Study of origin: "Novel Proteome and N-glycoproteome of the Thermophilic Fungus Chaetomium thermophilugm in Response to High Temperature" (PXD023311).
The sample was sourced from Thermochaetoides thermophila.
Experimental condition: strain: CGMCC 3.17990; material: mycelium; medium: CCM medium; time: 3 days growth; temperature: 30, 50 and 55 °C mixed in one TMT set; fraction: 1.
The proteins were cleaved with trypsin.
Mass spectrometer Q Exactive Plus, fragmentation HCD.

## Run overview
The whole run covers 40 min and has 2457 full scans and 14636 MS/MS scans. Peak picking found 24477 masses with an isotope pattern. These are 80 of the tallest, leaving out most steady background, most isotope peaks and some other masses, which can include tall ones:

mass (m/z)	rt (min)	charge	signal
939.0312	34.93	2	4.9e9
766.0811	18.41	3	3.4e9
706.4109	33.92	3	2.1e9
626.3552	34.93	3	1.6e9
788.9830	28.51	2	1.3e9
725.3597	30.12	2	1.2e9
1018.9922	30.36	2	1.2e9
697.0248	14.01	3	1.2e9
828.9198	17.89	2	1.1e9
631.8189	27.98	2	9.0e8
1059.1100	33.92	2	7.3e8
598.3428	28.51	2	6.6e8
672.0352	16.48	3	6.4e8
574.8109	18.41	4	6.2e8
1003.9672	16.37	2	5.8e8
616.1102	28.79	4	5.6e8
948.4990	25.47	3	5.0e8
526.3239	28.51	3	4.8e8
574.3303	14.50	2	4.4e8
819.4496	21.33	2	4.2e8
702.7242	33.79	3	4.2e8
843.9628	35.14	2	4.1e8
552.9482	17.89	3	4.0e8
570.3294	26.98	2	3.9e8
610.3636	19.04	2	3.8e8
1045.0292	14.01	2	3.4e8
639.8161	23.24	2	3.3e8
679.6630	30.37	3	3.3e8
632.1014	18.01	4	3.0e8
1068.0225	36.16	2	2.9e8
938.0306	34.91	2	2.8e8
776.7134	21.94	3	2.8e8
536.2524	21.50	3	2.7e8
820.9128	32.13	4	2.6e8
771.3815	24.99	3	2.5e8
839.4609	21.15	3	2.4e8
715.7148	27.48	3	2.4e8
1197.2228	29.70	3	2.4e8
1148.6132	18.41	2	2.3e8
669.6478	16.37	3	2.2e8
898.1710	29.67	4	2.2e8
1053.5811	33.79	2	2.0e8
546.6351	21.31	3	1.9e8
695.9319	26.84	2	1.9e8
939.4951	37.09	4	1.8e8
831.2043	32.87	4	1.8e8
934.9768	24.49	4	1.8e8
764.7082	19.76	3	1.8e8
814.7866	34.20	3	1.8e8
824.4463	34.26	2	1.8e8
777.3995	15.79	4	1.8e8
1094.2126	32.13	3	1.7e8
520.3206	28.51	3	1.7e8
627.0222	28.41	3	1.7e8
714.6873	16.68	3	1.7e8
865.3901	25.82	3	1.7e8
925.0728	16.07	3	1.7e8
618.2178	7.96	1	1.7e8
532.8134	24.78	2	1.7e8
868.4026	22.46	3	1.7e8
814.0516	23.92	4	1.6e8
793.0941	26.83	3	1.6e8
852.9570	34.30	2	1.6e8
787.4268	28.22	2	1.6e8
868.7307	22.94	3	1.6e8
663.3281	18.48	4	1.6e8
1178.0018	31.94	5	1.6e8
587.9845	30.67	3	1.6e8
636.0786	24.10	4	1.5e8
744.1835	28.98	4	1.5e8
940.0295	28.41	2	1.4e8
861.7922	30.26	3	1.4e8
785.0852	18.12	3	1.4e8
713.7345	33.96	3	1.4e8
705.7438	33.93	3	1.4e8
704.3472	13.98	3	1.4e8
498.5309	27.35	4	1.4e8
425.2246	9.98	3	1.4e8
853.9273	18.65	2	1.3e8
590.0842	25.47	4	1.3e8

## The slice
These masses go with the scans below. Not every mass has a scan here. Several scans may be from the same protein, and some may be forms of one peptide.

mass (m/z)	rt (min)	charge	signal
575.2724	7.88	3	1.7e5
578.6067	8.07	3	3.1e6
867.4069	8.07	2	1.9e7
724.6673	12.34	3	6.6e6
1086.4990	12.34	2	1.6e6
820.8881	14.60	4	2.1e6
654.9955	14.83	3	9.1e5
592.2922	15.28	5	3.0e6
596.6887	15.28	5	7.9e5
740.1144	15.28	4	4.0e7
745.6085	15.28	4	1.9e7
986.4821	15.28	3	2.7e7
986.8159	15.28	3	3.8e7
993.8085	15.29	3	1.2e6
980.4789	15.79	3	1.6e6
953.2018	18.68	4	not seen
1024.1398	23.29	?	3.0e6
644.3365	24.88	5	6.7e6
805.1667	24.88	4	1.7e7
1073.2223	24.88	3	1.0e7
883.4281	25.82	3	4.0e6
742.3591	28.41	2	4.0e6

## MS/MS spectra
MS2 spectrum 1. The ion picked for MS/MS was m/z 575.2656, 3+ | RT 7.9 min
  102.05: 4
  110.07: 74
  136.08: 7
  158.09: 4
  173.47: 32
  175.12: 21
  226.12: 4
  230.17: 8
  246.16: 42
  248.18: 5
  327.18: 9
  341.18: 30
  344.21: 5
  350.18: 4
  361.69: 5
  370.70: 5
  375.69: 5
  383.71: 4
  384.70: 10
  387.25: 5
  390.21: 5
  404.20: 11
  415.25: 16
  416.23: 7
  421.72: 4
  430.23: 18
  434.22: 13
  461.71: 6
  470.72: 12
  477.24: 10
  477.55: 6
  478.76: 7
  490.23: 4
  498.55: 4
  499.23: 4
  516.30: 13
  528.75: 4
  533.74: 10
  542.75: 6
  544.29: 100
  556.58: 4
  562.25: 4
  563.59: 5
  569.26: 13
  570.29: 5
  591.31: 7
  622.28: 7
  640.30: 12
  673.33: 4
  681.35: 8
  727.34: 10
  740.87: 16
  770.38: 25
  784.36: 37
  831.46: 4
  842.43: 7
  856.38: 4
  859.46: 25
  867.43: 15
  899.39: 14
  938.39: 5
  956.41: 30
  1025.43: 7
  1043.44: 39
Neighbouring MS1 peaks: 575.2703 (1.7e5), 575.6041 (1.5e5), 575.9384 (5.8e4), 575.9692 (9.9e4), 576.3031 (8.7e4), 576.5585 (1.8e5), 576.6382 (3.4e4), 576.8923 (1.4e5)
Peak annotations:
- 175.12: y_1
- 390.21: y_3
- 477.24: y_4
- 640.30: y_5
- 727.34: y_6
- 784.36: y_7
- 899.39: y_8
- 956.41: y_9
- 1043.44: y_10
- 344.21: b_1
- 415.25: b_2
- 544.29: b_3
- 681.35: b_4
- 341.18: b_4++
- 384.70: b_5++
- 470.72: b_7++
- 499.23: b_8++
- 542.75: b_9++
- 158.09: y_1-NH3
- 938.39: y_9-H2O
- 1025.43: y_10-H2O
- 375.69: b_5-H2O++
- 404.20: b_6-H2O++
- 461.71: b_7-H2O++
- 490.23: b_8-H2O++
- 533.74: b_9-H2O++
- 387.25: a_2
- 516.30: a_3
- 569.26: p-H2O+++
- 102.05: imm E
- 110.07: imm H
- 136.08: imm Y
- 230.17: whole tag
Peptide matches: {"(tmt)-NAEHSGDGSYSSQR": "confident"}

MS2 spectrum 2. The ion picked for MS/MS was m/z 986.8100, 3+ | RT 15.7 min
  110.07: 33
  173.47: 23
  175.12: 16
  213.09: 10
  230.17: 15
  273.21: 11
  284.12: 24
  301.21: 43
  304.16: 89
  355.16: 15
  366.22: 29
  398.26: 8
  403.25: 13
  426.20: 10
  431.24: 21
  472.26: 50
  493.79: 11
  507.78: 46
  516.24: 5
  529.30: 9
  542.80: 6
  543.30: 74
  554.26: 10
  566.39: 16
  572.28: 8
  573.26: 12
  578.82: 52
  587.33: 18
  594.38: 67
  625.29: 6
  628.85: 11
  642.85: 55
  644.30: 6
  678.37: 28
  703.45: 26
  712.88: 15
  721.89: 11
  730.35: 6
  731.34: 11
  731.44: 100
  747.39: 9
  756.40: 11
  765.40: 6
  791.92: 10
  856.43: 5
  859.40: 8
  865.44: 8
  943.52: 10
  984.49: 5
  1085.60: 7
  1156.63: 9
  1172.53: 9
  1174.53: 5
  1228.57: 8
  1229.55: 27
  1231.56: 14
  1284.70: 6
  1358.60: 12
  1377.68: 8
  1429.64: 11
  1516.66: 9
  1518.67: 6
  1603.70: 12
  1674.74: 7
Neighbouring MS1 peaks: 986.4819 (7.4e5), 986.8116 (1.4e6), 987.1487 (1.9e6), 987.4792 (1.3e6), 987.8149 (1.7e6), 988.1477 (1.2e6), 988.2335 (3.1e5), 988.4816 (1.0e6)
Peak annotations:
- 175.12: y_1
- 304.16: y_2
- 516.24: y_4
- 573.26: y_5
- 644.30: y_6
- 731.34: y_7
- 859.40: y_8
- 1172.53: y_12
- 1229.55: y_13
- 1358.60: y_14
- 1429.64: y_15
- 1516.66: y_16
- 1603.70: y_17
- 1674.74: y_18
- 301.21: b_1
- 398.26: b_2
- 594.38: b_4
- 731.44: b_5
- 366.22: b_5++
- 943.52: b_7
- 472.26: b_7++
- 507.78: b_8++
- 1085.60: b_9
- 543.30: b_9++
- 1156.63: b_10
- 578.82: b_10++
- 1284.70: b_11
- 642.85: b_11++
- 678.37: b_12++
- 721.89: b_13++
- 765.40: b_14++
- 865.44: b_16++
- 712.88: b_13-H2O++
- 756.40: b_14-H2O++
- 791.92: b_15-H2O++
- 856.43: b_16-H2O++
- 273.21: a_1
- 566.39: a_4
- 703.45: a_5
- 213.09: internal-PD
- 284.12: internal-PDA
- 355.16: internal-PDAA
- 426.20: internal-PDAAA
- 431.24: internal-PPVH
- 554.26: internal-PDAAAQ
- 110.07: imm H
- 230.17: whole tag
Peptide matches: {"(tmt)-APPVHPDAAAQASSAEGGQGAQSAGPN(deam)ER": "confident"}

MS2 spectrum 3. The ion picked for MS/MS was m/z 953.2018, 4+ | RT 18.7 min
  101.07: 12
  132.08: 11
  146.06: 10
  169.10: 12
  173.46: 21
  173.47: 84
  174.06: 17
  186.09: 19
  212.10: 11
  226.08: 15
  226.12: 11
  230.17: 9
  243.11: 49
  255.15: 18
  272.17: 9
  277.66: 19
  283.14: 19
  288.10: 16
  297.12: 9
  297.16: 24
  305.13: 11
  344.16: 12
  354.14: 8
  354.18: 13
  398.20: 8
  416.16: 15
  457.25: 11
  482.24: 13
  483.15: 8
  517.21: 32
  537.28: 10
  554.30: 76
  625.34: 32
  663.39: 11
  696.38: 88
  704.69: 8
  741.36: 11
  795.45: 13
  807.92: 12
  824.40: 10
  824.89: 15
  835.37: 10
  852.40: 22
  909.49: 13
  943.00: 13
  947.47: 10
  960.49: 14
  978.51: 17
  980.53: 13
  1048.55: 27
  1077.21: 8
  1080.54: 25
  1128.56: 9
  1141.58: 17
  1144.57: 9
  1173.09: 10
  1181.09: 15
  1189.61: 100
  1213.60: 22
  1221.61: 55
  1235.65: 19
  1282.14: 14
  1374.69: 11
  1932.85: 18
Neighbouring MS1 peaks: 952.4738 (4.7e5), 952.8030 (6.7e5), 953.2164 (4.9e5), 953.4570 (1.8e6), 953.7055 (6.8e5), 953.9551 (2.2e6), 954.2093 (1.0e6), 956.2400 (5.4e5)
Peak annotations:
- 272.17: y_2
- 457.25: y_5
- 554.30: y_6
- 277.66: y_6++
- 625.34: y_7
- 696.38: y_8
- 795.45: y_9
- 909.49: y_10
- 980.53: y_11
- 1235.65: y_14
- 807.92: y_18++
- 943.00: y_20++
- 978.51: y_21++
- 1080.54: y_23++
- 1144.57: y_24++
- 1173.09: y_25++
- 1221.61: y_26++
- 174.06: b_1
- 288.10: b_2
- 416.16: b_3
- 517.21: b_4
- 255.15: y_2-NH3
- 537.28: y_6-NH3
- 1048.55: y_23-CH4SO++
- 1189.61: y_26-CH4SO++
- 146.06: a_1
- 169.10: internal-PA
- 186.09: internal-QG
- 212.10: internal-PN
- 226.12: internal-QP
- 243.11: internal-NQ
- 283.14: internal-GQP
- 297.16: internal-PAQ
- 344.16: internal-NQT
- 354.18: internal-PAQG
- 398.20: internal-QTPA
- 482.24: internal-PAQGQ
- 101.07: imm Q
Peptide matches: {"(ac)-MNQTPAQGQGQGQPGQGM(ox)ANRPPNAPSAANVAAPGGAPR": "confident"}

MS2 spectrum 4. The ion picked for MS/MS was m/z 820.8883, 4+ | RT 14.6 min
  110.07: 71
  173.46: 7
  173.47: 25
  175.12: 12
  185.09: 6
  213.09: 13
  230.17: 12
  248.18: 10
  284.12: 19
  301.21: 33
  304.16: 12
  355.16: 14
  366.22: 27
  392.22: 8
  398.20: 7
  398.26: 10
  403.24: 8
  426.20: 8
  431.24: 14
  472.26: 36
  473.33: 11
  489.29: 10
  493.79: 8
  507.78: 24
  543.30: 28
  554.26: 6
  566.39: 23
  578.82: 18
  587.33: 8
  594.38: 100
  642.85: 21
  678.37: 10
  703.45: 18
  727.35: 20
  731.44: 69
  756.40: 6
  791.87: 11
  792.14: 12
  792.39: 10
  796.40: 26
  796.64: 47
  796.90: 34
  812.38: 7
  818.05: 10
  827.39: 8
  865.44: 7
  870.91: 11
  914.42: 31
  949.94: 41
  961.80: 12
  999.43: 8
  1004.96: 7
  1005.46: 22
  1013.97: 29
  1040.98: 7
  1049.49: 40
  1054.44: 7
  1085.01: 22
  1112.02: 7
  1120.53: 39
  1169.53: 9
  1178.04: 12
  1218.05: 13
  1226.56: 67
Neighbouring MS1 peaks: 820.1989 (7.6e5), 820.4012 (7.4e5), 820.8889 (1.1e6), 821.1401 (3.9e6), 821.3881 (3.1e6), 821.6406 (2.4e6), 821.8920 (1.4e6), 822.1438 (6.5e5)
Against scan 2, the neutral mass is about 322.12 Da heavier. Shared peaks include that scan's b_7++, b_8++, b_9++, b_10++, b_11++, b_12++, b_16++ and y_1.
Peak annotations:
- 175.12: y_1
- 301.21: b_1
- 398.26: b_2
- 594.38: b_4
- 731.44: b_5
- 366.22: b_5++
- 472.26: b_7++
- 507.78: b_8++
- 543.30: b_9++
- 578.82: b_10++
- 642.85: b_11++
- 678.37: b_12++
- 865.44: b_16++
- 727.35: y_15-H3PO4++
- 791.87: y_16-H3PO4++
- 827.39: y_17-H3PO4++
- 870.91: y_18-H3PO4++
- 914.42: y_19-H3PO4++
- 949.94: y_20-H3PO4++
- 1013.97: y_21-H3PO4++
- 1054.44: y_21-NH3++
- 1049.49: y_22-H3PO4++
- 1085.01: y_23-H3PO4++
- 1120.53: y_24-H3PO4++
- 1178.04: y_25-H3PO4++
- 1226.56: y_26-H3PO4++
- 756.40: b_14-H2O++
- 566.39: a_4
- 703.45: a_5
- 796.40: p-H3PO4++++
- 185.09: internal-PD-CO
- 213.09: internal-PD
- 284.12: internal-PDA
- 355.16: internal-PDAA
- 426.20: internal-PDAAA
- 431.24: internal-PPVH
- 110.07: imm H
- 230.17: whole tag
- 796.64: p-H3PO4++++ 13C
- 796.90: p-H3PO4++++ 13C2
Peptide matches: {"(tmt)-APPVHPDAAAQASSAEGGQGAQSAGPNERS(ph)R": "tentative", "(tmt)-APPVHPDAAAQASSAEGGQGAQS(ph)AGPNERSR": "doubtful"}
The fragments leave the site open.

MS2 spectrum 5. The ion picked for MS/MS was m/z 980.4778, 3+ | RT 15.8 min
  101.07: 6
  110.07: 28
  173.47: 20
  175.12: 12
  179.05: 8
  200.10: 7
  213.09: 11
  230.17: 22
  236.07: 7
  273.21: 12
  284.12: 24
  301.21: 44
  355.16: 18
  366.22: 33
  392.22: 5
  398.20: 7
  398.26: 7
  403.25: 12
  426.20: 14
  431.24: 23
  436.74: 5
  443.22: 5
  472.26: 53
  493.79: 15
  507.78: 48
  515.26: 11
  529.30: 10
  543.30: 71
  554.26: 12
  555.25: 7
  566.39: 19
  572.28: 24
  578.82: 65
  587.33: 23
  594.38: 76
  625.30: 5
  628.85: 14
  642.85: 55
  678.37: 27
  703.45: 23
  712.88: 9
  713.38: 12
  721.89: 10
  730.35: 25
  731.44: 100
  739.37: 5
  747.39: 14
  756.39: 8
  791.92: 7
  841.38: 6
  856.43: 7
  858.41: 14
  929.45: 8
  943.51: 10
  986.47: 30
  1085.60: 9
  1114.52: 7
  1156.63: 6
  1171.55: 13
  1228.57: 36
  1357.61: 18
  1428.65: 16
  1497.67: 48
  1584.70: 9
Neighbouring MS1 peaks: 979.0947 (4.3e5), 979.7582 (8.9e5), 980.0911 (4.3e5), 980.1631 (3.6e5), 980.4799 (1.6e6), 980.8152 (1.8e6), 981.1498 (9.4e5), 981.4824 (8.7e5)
Against scan 2, the neutral mass is about 19.00 Da lighter. The peaks in common include scan 2's b_9, b_9++, b_10, b_10++, b_11++, b_12++, b_13++ and y_1. Moved by the same mass: that scan's y_16 to 1497.67, y_17 to 1584.70.
Peak annotations:
- 175.12: y_1
- 515.26: y_4
- 572.28: y_5
- 730.35: y_7
- 858.41: y_8
- 929.45: y_9
- 986.47: y_10
- 1114.52: y_11
- 1171.55: y_12
- 1228.57: y_13
- 1357.61: y_14
- 1428.65: y_15
- 1497.67: y_16
- 1584.70: y_17
- 301.21: b_1
- 398.26: b_2
- 594.38: b_4
- 731.44: b_5
- 366.22: b_5++
- 943.51: b_7
- 472.26: b_7++
- 507.78: b_8++
- 1085.60: b_9
- 543.30: b_9++
- 1156.63: b_10
- 578.82: b_10++
- 642.85: b_11++
- 678.37: b_12++
- 721.89: b_13++
- 756.39: b_14++
- 791.92: b_15++
- 856.43: b_16++
- 555.25: y_5-NH3
- 841.38: y_8-NH3
- 712.88: b_13-H2O++
- 747.39: b_14-H2O++
- 273.21: a_1
- 566.39: a_4
- 703.45: a_5
- 200.10: internal-AQ
- 213.09: internal-PD
- 284.12: internal-PDA
- 355.16: internal-PDAA
- 426.20: internal-PDAAA
- 431.24: internal-PPVH
- 554.26: internal-PDAAAQ
- 101.07: imm Q
- 110.07: imm H
- 230.17: whole tag
- 713.38: b_13-H2O++ 13C
Peptide matches: {"(tmt)-APPVHPDAAAQASS(-h2o)AEGGQGAQSAGPNER": "leaning", "(tmt)-APPVHPDAAAQAS(-h2o)SAEGGQGAQSAGPNER": "doubtful"}
The fragments leave the site open.

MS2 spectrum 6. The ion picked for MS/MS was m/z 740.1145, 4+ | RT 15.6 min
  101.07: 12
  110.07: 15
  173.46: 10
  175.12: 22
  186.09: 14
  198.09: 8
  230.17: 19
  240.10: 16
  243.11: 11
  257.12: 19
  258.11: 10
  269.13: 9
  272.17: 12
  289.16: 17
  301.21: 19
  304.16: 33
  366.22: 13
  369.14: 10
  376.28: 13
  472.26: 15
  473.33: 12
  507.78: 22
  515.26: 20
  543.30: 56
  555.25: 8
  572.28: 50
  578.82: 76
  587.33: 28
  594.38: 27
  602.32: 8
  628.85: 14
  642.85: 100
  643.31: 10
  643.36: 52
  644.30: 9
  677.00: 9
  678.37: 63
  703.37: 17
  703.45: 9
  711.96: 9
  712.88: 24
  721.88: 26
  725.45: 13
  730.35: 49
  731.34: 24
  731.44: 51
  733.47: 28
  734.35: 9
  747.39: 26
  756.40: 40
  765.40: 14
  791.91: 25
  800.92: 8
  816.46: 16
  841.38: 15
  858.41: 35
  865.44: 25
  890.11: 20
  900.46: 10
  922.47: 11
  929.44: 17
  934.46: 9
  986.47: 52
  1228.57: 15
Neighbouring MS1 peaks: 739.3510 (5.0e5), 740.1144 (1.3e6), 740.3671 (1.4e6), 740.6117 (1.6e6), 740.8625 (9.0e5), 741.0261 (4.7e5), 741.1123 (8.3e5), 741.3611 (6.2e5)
Compared with scan 2, the neutral mass is about 0.98 Da lighter. Shared peaks include that scan's b_10++, b_11++, b_12++, b_13++, b_14++, b_16++, y_1 and y_2. Moved by the same mass: that scan's y_4 to 515.26, y_5 to 572.28, y_7 to 730.35, y_8 to 858.41, y_13 to 1228.57.
Peak annotations:
- 175.12: y_1
- 304.16: y_2
- 515.26: y_4
- 572.28: y_5
- 730.35: y_7
- 858.41: y_8
- 929.44: y_9
- 986.47: y_10
- 1228.57: y_13
- 301.21: b_1
- 594.38: b_4
- 731.44: b_5
- 366.22: b_5++
- 472.26: b_7++
- 507.78: b_8++
- 543.30: b_9++
- 578.82: b_10++
- 642.85: b_11++
- 678.37: b_12++
- 721.88: b_13++
- 765.40: b_14++
- 800.92: b_15++
- 865.44: b_16++
- 555.25: y_5-NH3
- 841.38: y_8-NH3
- 712.88: b_13-H2O++
- 756.40: b_14-H2O++
- 791.91: b_15-H2O++
- 703.45: a_5
- 186.09: internal-GQ
- 243.11: internal-GGQ
- 257.12: internal-QGA
- 258.11: internal-DAA
- 269.13: internal-GPN
- 101.07: imm Q
- 110.07: imm H
- 230.17: whole tag
Peptide matches: {"(tmt)-APPVHPDAAAQASSAEGGQGAQSAGPNER": "confident"}

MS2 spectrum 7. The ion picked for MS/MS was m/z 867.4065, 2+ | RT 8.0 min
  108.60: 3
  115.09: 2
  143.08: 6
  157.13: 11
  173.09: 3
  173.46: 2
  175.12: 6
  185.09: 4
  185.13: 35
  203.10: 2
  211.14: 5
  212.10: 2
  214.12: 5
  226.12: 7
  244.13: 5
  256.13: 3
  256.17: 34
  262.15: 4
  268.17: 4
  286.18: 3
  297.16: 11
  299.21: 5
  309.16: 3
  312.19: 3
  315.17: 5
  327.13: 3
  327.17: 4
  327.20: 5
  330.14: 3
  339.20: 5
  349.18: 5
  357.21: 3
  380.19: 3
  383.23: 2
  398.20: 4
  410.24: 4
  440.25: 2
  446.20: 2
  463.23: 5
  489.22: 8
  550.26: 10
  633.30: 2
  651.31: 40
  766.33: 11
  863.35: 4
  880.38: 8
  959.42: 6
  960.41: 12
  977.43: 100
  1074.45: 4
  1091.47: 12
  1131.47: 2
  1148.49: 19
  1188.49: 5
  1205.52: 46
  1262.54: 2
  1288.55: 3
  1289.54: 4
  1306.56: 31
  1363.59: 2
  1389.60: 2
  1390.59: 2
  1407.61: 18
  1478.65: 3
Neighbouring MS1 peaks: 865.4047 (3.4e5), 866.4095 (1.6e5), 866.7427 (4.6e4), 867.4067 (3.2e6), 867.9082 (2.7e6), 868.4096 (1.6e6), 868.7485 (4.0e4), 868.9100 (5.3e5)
Peak annotations:
- 175.12: y_1
- 262.15: y_2
- 349.18: y_3
- 463.23: y_4
- 550.26: y_5
- 651.31: y_6
- 766.33: y_7
- 880.38: y_8
- 977.43: y_9
- 489.22: y_9++
- 1091.47: y_10
- 1148.49: y_11
- 1205.52: y_12
- 1306.56: y_13
- 1407.61: y_14
- 1478.65: y_15
- 185.13: b_2
- 256.17: b_3
- 327.20: b_4
- 446.20: y_4-NH3
- 633.30: y_6-H2O
- 863.35: y_8-NH3
- 959.42: y_9-H2O
- 960.41: y_9-NH3
- 1074.45: y_10-NH3
- 1131.47: y_11-NH3
- 1188.49: y_12-NH3
- 1288.55: y_13-H2O
- 1289.54: y_13-NH3
- 1389.60: y_14-H2O
- 1390.59: y_14-NH3
- 410.24: b_5-H2O
- 157.13: a_2
- 299.21: a_4
- 115.09: internal-AA-CO
- 143.08: internal-AA
- 173.09: internal-AT
- 185.09: internal-TT-H2O
- 203.10: internal-TT
- 212.10: internal-NP
- 214.12: internal-AAA
- 226.12: internal-AAT-H2O
- 244.13: internal-AAT
- 315.17: internal-AAAT
- 327.13: internal-PND
- 330.14: internal-TGGN
Peptide matches: {"IAAATTGGNPNDTSNSSR": "confident"}

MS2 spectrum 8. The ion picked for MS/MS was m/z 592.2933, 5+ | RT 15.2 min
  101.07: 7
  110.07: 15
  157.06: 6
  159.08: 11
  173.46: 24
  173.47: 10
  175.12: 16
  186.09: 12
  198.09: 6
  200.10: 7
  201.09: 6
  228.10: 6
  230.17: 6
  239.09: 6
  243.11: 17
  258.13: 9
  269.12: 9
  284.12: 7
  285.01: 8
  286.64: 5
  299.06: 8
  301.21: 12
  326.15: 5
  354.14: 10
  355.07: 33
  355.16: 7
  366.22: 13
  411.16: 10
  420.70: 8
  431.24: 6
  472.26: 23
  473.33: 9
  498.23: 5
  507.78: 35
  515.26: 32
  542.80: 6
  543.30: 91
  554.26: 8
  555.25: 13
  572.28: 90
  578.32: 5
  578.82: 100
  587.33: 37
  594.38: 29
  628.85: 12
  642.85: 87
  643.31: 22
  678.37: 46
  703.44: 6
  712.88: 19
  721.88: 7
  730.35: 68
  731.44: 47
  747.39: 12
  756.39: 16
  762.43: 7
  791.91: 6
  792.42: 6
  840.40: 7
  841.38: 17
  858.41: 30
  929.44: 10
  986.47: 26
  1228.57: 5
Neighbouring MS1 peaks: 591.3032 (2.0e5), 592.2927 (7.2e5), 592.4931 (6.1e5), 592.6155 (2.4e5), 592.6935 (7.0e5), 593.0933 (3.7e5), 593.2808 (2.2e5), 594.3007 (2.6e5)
The same neutral mass as scan 6, in a different charge state and at about the same time. Recurring here: that scan's y_1, y_4, y_5, y_7, y_8, y_9, y_10 and y_13.
Peak annotations:
- 175.12: y_1
- 515.26: y_4
- 258.13: y_4++
- 572.28: y_5
- 286.64: y_5++
- 730.35: y_7
- 858.41: y_8
- 929.44: y_9
- 986.47: y_10
- 1228.57: y_13
- 301.21: b_1
- 594.38: b_4
- 731.44: b_5
- 366.22: b_5++
- 472.26: b_7++
- 507.78: b_8++
- 543.30: b_9++
- 578.82: b_10++
- 642.85: b_11++
- 678.37: b_12++
- 721.88: b_13++
- 498.23: y_4-NH3
- 555.25: y_5-NH3
- 840.40: y_8-H2O
- 841.38: y_8-NH3
- 420.70: y_8-H2O++
- 712.88: b_13-H2O++
- 756.39: b_14-H2O++
- 791.91: b_15-H2O++
- 703.44: a_5
- 159.08: internal-AS
- 186.09: internal-GQ
- 200.10: internal-AQ
- 201.09: internal-AE
- 243.11: internal-GGQ
- 269.12: internal-GPN
- 284.12: internal-PDA
- 355.16: internal-PDAA
- 431.24: internal-PPVH
- 554.26: internal-PDAAAQ
- 101.07: imm Q
- 110.07: imm H
- 230.17: whole tag
- 792.42: b_15-H2O++ 13C
Peptide matches: {"(tmt)-APPVHPDAAAQASSAEGGQGAQSAGPNER": "confident"}

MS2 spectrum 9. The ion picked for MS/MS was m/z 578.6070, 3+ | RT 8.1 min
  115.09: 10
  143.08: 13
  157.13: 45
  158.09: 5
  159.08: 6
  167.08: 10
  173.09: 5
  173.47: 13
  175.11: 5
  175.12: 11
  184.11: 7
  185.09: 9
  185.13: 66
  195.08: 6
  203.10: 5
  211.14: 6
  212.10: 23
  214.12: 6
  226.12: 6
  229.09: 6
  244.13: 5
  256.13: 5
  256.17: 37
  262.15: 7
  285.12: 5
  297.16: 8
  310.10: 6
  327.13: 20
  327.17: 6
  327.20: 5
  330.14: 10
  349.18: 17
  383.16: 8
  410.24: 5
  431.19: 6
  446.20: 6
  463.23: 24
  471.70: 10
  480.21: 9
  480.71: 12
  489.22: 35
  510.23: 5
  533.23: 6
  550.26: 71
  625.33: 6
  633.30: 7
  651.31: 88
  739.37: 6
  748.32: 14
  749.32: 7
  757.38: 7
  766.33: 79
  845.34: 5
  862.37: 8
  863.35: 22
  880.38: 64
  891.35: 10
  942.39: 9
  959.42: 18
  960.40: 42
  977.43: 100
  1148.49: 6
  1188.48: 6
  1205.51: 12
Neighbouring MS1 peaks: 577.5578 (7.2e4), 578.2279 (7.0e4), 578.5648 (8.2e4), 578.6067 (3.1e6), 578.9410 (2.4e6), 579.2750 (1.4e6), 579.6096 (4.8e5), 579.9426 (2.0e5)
The same neutral mass as scan 7, in a different charge state and at about the same time. Shared peaks include that scan's y_5, y_6, y_7, y_8, y_9, y_9++, y_11 and y_12.
Peak annotations:
- 175.12: y_1
- 262.15: y_2
- 349.18: y_3
- 463.23: y_4
- 550.26: y_5
- 651.31: y_6
- 766.33: y_7
- 880.38: y_8
- 977.43: y_9
- 489.22: y_9++
- 1148.49: y_11
- 1205.51: y_12
- 185.13: b_2
- 256.17: b_3
- 327.20: b_4
- 757.38: b_9
- 158.09: y_1-NH3
- 446.20: y_4-NH3
- 533.23: y_5-NH3
- 633.30: y_6-H2O
- 748.32: y_7-H2O
- 862.37: y_8-H2O
- 863.35: y_8-NH3
- 959.42: y_9-H2O
- 960.40: y_9-NH3
- 480.21: y_9-H2O++
- 480.71: y_9-NH3++
- 1188.48: y_12-NH3
- 410.24: b_5-H2O
- 625.33: b_8-H2O
- 739.37: b_9-H2O
- 157.13: a_2
- 115.09: internal-AA-CO
- 143.08: internal-AA
- 159.08: internal-TG
- 173.09: internal-AT
- 175.11: internal-TT-CO
- 184.11: internal-NP-CO
- 185.09: internal-TT-H2O
- 203.10: internal-TT
- 212.10: internal-NP
- 214.12: internal-AAA
- 226.12: internal-AAT-H2O
- 229.09: internal-GGN
- 244.13: internal-AAT
- 327.13: internal-PND
- 330.14: internal-TGGN
Peptide matches: {"IAAATTGGNPNDTSNSSR": "confident"}

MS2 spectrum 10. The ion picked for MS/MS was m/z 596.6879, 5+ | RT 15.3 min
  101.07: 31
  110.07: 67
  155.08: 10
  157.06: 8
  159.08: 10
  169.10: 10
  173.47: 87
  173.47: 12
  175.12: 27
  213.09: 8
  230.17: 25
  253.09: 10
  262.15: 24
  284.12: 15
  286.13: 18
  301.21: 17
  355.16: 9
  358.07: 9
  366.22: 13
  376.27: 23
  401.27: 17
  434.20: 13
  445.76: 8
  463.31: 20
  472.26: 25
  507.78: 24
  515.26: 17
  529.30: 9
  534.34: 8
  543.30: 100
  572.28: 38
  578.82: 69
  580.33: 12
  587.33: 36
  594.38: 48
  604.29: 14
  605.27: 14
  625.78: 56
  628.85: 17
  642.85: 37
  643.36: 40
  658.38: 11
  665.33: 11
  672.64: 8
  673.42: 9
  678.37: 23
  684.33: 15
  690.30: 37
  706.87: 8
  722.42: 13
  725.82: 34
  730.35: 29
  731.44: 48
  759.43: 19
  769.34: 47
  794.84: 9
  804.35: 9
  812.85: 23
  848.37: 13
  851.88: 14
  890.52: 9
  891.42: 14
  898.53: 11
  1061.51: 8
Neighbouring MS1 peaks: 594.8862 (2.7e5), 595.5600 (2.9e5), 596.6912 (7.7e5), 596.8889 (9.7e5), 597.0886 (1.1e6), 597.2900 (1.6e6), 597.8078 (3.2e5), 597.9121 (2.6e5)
Relative to scan 8, the neutral mass is about 21.97 Da heavier. Recurring here: that scan's b_9++, b_10++, b_11++, b_12++, y_1, y_4, y_5 and y_7.
Peak annotations:
- 175.12: y_1
- 515.26: y_4
- 572.28: y_5
- 730.35: y_7
- 690.30: y_14++
- 725.82: y_15++
- 769.34: y_16++
- 812.85: y_17++
- 848.37: y_18++
- 301.21: b_1
- 594.38: b_4
- 731.44: b_5
- 366.22: b_5++
- 472.26: b_7++
- 507.78: b_8++
- 543.30: b_9++
- 578.82: b_10++
- 642.85: b_11++
- 678.37: b_12++
- 1061.51: b_21++
- 155.08: internal-GP
- 159.08: internal-AS
- 213.09: internal-PD
- 284.12: internal-PDA
- 355.16: internal-PDAA
- 101.07: imm Q
- 110.07: imm H
- 230.17: whole tag
Peptide matches: {"(tmt)-APPVHPDAAAQASSAEGGQGAQSAGPNER, carrying a sodium ion in place of a proton (+21.982 Da) at an undetermined site": "fairly confident"}

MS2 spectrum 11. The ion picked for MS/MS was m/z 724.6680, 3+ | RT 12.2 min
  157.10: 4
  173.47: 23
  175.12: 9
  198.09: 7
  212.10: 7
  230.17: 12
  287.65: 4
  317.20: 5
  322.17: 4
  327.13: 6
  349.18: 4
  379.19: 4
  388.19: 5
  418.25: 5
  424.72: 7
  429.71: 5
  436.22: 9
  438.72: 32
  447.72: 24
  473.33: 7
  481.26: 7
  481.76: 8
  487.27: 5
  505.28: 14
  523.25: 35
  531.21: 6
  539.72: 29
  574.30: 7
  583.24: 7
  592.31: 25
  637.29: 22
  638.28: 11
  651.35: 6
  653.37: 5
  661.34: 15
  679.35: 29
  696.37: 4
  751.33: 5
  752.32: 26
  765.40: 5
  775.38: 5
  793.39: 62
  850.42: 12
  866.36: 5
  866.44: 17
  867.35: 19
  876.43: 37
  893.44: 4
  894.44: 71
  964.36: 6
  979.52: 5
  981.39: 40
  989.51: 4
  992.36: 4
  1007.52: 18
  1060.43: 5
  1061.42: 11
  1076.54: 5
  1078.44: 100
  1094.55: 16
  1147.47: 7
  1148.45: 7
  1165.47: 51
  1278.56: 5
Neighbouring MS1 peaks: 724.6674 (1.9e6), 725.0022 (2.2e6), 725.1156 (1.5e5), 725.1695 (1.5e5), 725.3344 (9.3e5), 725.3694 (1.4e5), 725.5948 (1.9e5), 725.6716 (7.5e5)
Peak annotations:
- 175.12: y_1
- 349.18: y_3
- 436.22: y_4
- 523.25: y_5
- 637.29: y_6
- 752.32: y_7
- 867.35: y_8
- 981.39: y_9
- 1078.44: y_10
- 539.72: y_10++
- 1165.47: y_11
- 583.24: y_11++
- 1278.56: y_12
- 317.20: b_1
- 418.25: b_2
- 505.28: b_3
- 592.31: b_4
- 679.35: b_5
- 793.39: b_6
- 894.44: b_7
- 1007.52: b_8
- 1094.55: b_9
- 964.36: y_9-NH3
- 1060.43: y_10-H2O
- 531.21: y_10-NH3++
- 1147.47: y_11-H2O
- 1148.45: y_11-NH3
- 487.27: b_3-H2O
- 574.30: b_4-H2O
- 661.34: b_5-H2O
- 775.38: b_6-H2O
- 876.43: b_7-H2O
- 989.51: b_8-H2O
- 1076.54: b_9-H2O
- 651.35: a_5
- 765.40: a_6
- 866.44: a_7
- 979.52: a_8
- 212.10: internal-PN
- 327.13: internal-PND
- 230.17: whole tag
Peptide matches: {"(tmt)-STSSSNTLSPNDN(deam)NSSSSR": "tentative", "(tmt)-STSSSNTLSPNDNN(deam)SSSSR": "tentative"}
The fragments leave the site open.

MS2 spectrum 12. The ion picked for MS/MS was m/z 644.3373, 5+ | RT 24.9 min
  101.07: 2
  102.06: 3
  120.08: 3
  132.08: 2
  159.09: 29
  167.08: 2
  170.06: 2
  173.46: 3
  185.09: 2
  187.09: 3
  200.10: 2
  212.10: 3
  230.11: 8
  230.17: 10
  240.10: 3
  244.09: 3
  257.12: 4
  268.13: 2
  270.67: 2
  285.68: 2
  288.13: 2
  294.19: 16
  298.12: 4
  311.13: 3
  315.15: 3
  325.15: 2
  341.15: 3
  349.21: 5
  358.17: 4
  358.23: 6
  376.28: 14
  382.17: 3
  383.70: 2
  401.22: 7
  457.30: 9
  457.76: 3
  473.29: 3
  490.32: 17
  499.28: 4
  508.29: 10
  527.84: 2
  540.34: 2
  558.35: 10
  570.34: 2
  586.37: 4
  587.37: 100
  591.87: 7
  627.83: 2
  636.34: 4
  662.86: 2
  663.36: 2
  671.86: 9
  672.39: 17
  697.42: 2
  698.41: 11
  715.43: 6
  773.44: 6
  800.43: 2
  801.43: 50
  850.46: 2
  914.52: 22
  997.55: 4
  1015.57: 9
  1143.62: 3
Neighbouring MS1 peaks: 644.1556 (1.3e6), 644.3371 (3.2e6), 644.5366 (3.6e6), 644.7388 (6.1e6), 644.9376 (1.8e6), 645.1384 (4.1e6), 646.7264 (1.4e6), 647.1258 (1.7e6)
Peak annotations:
- 376.28: y_1
- 490.32: y_2
- 587.37: y_3
- 294.19: y_3++
- 715.43: y_4
- 358.23: b_1
- 457.30: b_2
- 558.35: b_3
- 672.39: b_4
- 801.43: b_5
- 914.52: b_6
- 1015.57: b_7
- 1143.62: b_8
- 473.29: y_2-NH3
- 570.34: y_3-NH3
- 285.68: y_3-NH3++
- 697.42: y_4-H2O
- 698.41: y_4-NH3
- 540.34: b_3-H2O
- 997.55: b_7-H2O
- 773.44: a_5
- 167.08: internal-PS-H2O
- 185.09: internal-PS
- 200.10: internal-QA
- 212.10: internal-PN
- 230.11: internal-TQ
- 244.09: internal-NE
- 257.12: internal-QQ
- 288.13: internal-TW
- 315.15: internal-WQ
- 358.17: internal-TQQ
- 101.07: imm Q
- 102.06: imm E
- 159.09: imm W
- 230.17: whole tag
Peptide matches: {"(tmt)-QVTNEITQQAAAGPSTTSGGSTWQPNK(tmt)": "fairly confident"}

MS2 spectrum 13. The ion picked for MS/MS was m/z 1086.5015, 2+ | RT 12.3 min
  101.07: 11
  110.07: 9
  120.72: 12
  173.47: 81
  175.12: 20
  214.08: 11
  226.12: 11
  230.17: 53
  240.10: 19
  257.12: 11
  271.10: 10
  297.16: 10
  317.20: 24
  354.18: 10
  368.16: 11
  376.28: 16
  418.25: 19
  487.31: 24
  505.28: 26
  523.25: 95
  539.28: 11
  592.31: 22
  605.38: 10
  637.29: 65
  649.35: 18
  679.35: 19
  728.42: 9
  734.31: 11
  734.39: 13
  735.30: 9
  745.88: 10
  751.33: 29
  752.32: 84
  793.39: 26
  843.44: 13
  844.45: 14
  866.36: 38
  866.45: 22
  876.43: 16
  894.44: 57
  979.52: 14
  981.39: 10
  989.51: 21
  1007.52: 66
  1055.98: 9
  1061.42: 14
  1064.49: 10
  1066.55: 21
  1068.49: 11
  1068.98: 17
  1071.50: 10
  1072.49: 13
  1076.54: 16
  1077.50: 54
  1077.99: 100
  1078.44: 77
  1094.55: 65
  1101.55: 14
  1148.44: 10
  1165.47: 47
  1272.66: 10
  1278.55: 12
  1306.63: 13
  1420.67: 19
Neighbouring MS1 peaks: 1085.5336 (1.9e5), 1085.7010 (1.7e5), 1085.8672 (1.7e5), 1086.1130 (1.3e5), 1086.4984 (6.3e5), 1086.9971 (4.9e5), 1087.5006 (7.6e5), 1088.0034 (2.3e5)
Peak annotations:
- 175.12: y_1
- 523.25: y_5
- 637.29: y_6
- 751.33: y_7
- 866.36: y_8
- 981.39: y_9
- 1078.44: y_10
- 1165.47: y_11
- 1278.55: y_12
- 317.20: b_1
- 418.25: b_2
- 505.28: b_3
- 592.31: b_4
- 679.35: b_5
- 793.39: b_6
- 894.44: b_7
- 1007.52: b_8
- 1094.55: b_9
- 1306.63: b_11
- 734.31: y_7-NH3
- 1061.42: y_10-NH3
- 1148.44: y_11-NH3
- 876.43: b_7-H2O
- 989.51: b_8-H2O
- 1076.54: b_9-H2O
- 866.45: a_7
- 979.52: a_8
- 1066.55: a_9
- 1077.50: p-H2O++
- 1077.99: p-NH3++
- 230.17: whole tag
Peptide matches: {"(tmt)-STSSSNTLSPN(deam)DNNSSSSR": "tentative", "(tmt)-STSSSNTLSPNDN(deam)NSSSSR": "doubtful", "(tmt)-STSSSNTLSPNDNN(deam)SSSSR": "doubtful"}
The fragments leave the site open.

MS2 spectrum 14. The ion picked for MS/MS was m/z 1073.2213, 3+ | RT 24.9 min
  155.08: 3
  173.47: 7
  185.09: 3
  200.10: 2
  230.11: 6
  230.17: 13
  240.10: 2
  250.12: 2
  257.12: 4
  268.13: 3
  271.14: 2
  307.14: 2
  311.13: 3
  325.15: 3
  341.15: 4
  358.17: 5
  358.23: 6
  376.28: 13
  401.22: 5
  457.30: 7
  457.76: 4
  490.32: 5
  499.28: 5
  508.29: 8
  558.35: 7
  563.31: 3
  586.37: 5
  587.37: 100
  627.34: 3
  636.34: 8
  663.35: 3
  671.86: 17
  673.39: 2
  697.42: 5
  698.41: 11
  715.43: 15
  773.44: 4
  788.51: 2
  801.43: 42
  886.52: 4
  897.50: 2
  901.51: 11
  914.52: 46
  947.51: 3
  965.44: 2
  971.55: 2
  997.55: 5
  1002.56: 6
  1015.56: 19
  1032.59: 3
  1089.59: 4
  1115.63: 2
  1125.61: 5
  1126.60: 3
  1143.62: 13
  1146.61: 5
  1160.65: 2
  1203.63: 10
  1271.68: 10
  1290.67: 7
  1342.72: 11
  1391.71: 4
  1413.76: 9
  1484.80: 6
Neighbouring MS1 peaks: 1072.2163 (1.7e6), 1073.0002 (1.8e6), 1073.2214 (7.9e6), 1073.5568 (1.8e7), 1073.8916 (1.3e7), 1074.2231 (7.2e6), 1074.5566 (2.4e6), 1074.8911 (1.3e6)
Same neutral mass as scan 12, in a different charge state and at about the same time. Recurring here: that scan's b_5, b_6, b_7, b_8, y_1, y_2, y_3 and y_4.
Peak annotations:
- 376.28: y_1
- 490.32: y_2
- 587.37: y_3
- 715.43: y_4
- 901.51: y_5
- 1002.56: y_6
- 1089.59: y_7
- 1146.61: y_8
- 1203.63: y_9
- 1290.67: y_10
- 1391.71: y_11
- 358.23: b_1
- 457.30: b_2
- 558.35: b_3
- 801.43: b_5
- 914.52: b_6
- 1015.56: b_7
- 1143.62: b_8
- 1271.68: b_9
- 1342.72: b_10
- 1413.76: b_11
- 1484.80: b_12
- 697.42: y_4-H2O
- 698.41: y_4-NH3
- 897.50: b_6-NH3
- 997.55: b_7-H2O
- 1125.61: b_8-H2O
- 1126.60: b_8-NH3
- 773.44: a_5
- 886.52: a_6
- 1115.63: a_8
- 155.08: internal-GP
- 185.09: internal-PS
- 200.10: internal-QA
- 230.11: internal-TQ
- 257.12: internal-QQ
- 271.14: internal-QAA
- 358.17: internal-TQQ
- 230.17: whole tag
Peptide matches: {"(tmt)-QVTNEITQQAAAGPSTTSGGSTWQPNK(tmt)": "confident"}

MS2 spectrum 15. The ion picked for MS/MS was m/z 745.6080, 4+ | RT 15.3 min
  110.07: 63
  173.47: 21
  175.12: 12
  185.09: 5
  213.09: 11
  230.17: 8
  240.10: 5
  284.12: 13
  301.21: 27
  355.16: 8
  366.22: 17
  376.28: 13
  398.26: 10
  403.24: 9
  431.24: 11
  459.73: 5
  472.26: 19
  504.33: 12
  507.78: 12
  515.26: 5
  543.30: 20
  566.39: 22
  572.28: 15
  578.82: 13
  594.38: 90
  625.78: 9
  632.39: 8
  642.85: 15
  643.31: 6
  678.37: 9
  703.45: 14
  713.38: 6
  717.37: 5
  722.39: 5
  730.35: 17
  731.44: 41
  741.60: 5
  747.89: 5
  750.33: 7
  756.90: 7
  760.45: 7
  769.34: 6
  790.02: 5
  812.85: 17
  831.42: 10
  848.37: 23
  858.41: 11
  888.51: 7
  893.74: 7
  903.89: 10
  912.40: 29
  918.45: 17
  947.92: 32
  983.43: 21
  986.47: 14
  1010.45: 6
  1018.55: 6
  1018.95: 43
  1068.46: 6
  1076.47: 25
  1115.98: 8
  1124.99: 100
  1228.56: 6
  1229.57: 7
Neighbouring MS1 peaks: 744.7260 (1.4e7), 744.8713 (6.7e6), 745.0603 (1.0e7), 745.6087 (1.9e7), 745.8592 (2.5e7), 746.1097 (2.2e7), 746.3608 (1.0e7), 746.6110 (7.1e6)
Same neutral mass as scan 10, at another charge and at about the same time. Recurring here: that scan's b_12++, y_1, y_4, y_5, y_7, y_16++, y_17++ and y_18++.
Peak annotations:
- 175.12: y_1
- 515.26: y_4
- 572.28: y_5
- 643.31: y_6
- 730.35: y_7
- 858.41: y_8
- 986.47: y_10
- 1228.56: y_13
- 769.34: y_16++
- 812.85: y_17++
- 848.37: y_18++
- 912.40: y_19++
- 947.92: y_20++
- 983.43: y_21++
- 1018.95: y_22++
- 1076.47: y_23++
- 1124.99: y_24++
- 893.74: y_28+++
- 301.21: b_1
- 398.26: b_2
- 594.38: b_4
- 731.44: b_5
- 366.22: b_5++
- 472.26: b_7++
- 507.78: b_8++
- 543.30: b_9++
- 578.82: b_10++
- 642.85: b_11++
- 678.37: b_12++
- 903.89: y_19-NH3++
- 1010.45: y_22-NH3++
- 1115.98: y_24-H2O++
- 566.39: a_4
- 703.45: a_5
- 185.09: internal-PD-CO
- 213.09: internal-PD
- 284.12: internal-PDA
- 355.16: internal-PDAA
- 431.24: internal-PPVH
- 110.07: imm H
- 230.17: whole tag
- 1229.57: y_13 13C
Peptide matches: {"(tmt)-APPVHPDAAAQASSAEGGQGAQSAGPNER with a sodium ion in place of a proton (+21.982 Da) (unlocalised)": "fairly confident"}

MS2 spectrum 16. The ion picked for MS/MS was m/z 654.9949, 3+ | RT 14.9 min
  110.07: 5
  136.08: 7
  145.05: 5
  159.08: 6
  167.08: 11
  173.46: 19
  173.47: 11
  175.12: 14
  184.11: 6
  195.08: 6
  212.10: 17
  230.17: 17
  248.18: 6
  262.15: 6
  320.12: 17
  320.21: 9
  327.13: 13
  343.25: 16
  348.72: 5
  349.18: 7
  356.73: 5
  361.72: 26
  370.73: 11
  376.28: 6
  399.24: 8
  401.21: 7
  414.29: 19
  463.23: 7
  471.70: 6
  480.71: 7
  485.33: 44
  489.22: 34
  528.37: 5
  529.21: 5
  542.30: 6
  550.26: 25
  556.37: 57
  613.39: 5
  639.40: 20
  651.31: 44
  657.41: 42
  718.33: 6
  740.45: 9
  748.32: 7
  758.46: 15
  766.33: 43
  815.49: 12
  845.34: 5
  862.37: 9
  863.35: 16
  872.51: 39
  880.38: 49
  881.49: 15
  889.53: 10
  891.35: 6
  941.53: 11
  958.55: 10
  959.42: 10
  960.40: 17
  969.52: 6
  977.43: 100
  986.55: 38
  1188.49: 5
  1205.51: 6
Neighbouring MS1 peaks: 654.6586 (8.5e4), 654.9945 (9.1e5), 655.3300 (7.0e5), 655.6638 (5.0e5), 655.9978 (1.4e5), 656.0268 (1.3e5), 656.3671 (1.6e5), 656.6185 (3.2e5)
Against scan 9, the neutral mass is about 229.16 Da heavier. Shared peaks include that scan's y_4, y_5, y_6, y_7, y_8, y_9, y_9++ and y_12. Moved by the same mass: scan 9's b_2 to 414.29, b_3 to 485.33, b_4 to 556.37, b_9 to 986.55.
Peak annotations:
- 175.12: y_1
- 262.15: y_2
- 349.18: y_3
- 463.23: y_4
- 550.26: y_5
- 651.31: y_6
- 766.33: y_7
- 880.38: y_8
- 977.43: y_9
- 489.22: y_9++
- 1205.51: y_12
- 343.25: b_1
- 414.29: b_2
- 485.33: b_3
- 556.37: b_4
- 657.41: b_5
- 758.46: b_6
- 815.49: b_7
- 872.51: b_8
- 986.55: b_9
- 748.32: y_7-H2O
- 862.37: y_8-H2O
- 863.35: y_8-NH3
- 959.42: y_9-H2O
- 960.40: y_9-NH3
- 480.71: y_9-NH3++
- 1188.49: y_12-NH3
- 639.40: b_5-H2O
- 740.45: b_6-H2O
- 969.52: b_9-NH3
- 528.37: a_4
- 958.55: a_9
- 159.08: internal-TG
- 184.11: internal-NP-CO
- 212.10: internal-NP
- 327.13: internal-PND
- 230.17: whole tag
Peptide matches: {"(tmt)-IAAATTGGNPNDTSNSSR": "confident"}

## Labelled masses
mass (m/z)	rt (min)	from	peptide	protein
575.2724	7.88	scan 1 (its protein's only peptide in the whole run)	(tmt)-NAEHSGDGSYSSQR	Heterokaryon incompatibility protein HET-C-like protein (G0RYJ7) (rests on one peptide)
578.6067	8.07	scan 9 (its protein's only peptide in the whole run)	IAAATTGGNPNDTSNSSR	3-hydroxybutyryl-CoA dehydrogenase-like protein (G0S824) (rests on one peptide)
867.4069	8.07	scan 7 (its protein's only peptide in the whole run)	IAAATTGGNPNDTSNSSR	3-hydroxybutyryl-CoA dehydrogenase-like protein (G0S824) (rests on one peptide)
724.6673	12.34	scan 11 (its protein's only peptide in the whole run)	(tmt)-STSSSNTLSPNDN(deam)NSSSSR (site uncertain)	RING-type E3 ubiquitin transferase (G0S8I3) (rests on one peptide)
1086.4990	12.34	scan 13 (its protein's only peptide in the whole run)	(tmt)-STSSSNTLSPN(deam)DNNSSSSR (site uncertain)	RING-type E3 ubiquitin transferase (G0S8I3) (rests on one peptide)
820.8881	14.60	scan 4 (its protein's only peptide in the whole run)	(tmt)-APPVHPDAAAQASSAEGGQGAQSAGPNERS(ph)R (site uncertain)	Uncharacterized protein (G0RYE4) (rests on one peptide)
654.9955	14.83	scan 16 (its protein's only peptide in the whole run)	(tmt)-IAAATTGGNPNDTSNSSR	3-hydroxybutyryl-CoA dehydrogenase-like protein (G0S824) (rests on one peptide)
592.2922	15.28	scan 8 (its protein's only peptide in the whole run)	(tmt)-APPVHPDAAAQASSAEGGQGAQSAGPNER	Uncharacterized protein (G0RYE4) (rests on one peptide)
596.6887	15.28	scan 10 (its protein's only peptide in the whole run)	(tmt)-APPVHPDAAAQASSAEGGQGAQSAGPNER and a sodium ion in place of a proton (+21.982 Da), position not fixed by the fragments	Uncharacterized protein (G0RYE4) (rests on one peptide)
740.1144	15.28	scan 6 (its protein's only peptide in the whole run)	(tmt)-APPVHPDAAAQASSAEGGQGAQSAGPNER	Uncharacterized protein (G0RYE4) (rests on one peptide)
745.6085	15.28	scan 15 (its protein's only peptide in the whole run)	(tmt)-APPVHPDAAAQASSAEGGQGAQSAGPNER and a sodium ion in place of a proton (+21.982 Da), position not fixed by the fragments	Uncharacterized protein (G0RYE4) (rests on one peptide)
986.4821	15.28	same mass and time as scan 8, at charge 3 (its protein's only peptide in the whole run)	(tmt)-APPVHPDAAAQASSAEGGQGAQSAGPNER	Uncharacterized protein (G0RYE4) (rests on one peptide)
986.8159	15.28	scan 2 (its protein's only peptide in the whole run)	(tmt)-APPVHPDAAAQASSAEGGQGAQSAGPN(deam)ER	Uncharacterized protein (G0RYE4) (rests on one peptide)
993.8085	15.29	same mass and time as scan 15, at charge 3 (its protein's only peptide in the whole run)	(tmt)-APPVHPDAAAQASSAEGGQGAQSAGPNER with a sodium ion in place of a proton (+21.982 Da); the site is not settled	Uncharacterized protein (G0RYE4) (rests on one peptide)
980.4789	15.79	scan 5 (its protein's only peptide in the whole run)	(tmt)-APPVHPDAAAQASS(-h2o)AEGGQGAQSAGPNER (site uncertain)	Uncharacterized protein (G0RYE4) (rests on one peptide)
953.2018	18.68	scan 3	(ac)-MNQTPAQGQGQGQPGQGM(ox)ANRPPNAPSAANVAAPGGAPR	Transcription initiation factor TFIID subunit 12 domain-containing protein (G0S2A1)
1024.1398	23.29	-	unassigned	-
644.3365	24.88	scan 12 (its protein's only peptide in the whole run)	(tmt)-QVTNEITQQAAAGPSTTSGGSTWQPNK(tmt)	Kinase (G0S6Z8) (rests on one peptide)
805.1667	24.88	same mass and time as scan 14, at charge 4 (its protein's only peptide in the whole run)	(tmt)-QVTNEITQQAAAGPSTTSGGSTWQPNK(tmt)	Kinase (G0S6Z8) (rests on one peptide)
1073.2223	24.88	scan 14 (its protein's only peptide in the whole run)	(tmt)-QVTNEITQQAAAGPSTTSGGSTWQPNK(tmt)	Kinase (G0S6Z8) (rests on one peptide)
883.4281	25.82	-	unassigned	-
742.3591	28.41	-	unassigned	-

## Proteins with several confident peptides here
- Scans 2, 4, 5, 6, 8, 10 and 15: 2 peptides of Uncharacterized protein (CTHT_0006400, G0RYE4, Chaetomium thermophilum). These scans cover residues 246-276 of its 424 residues.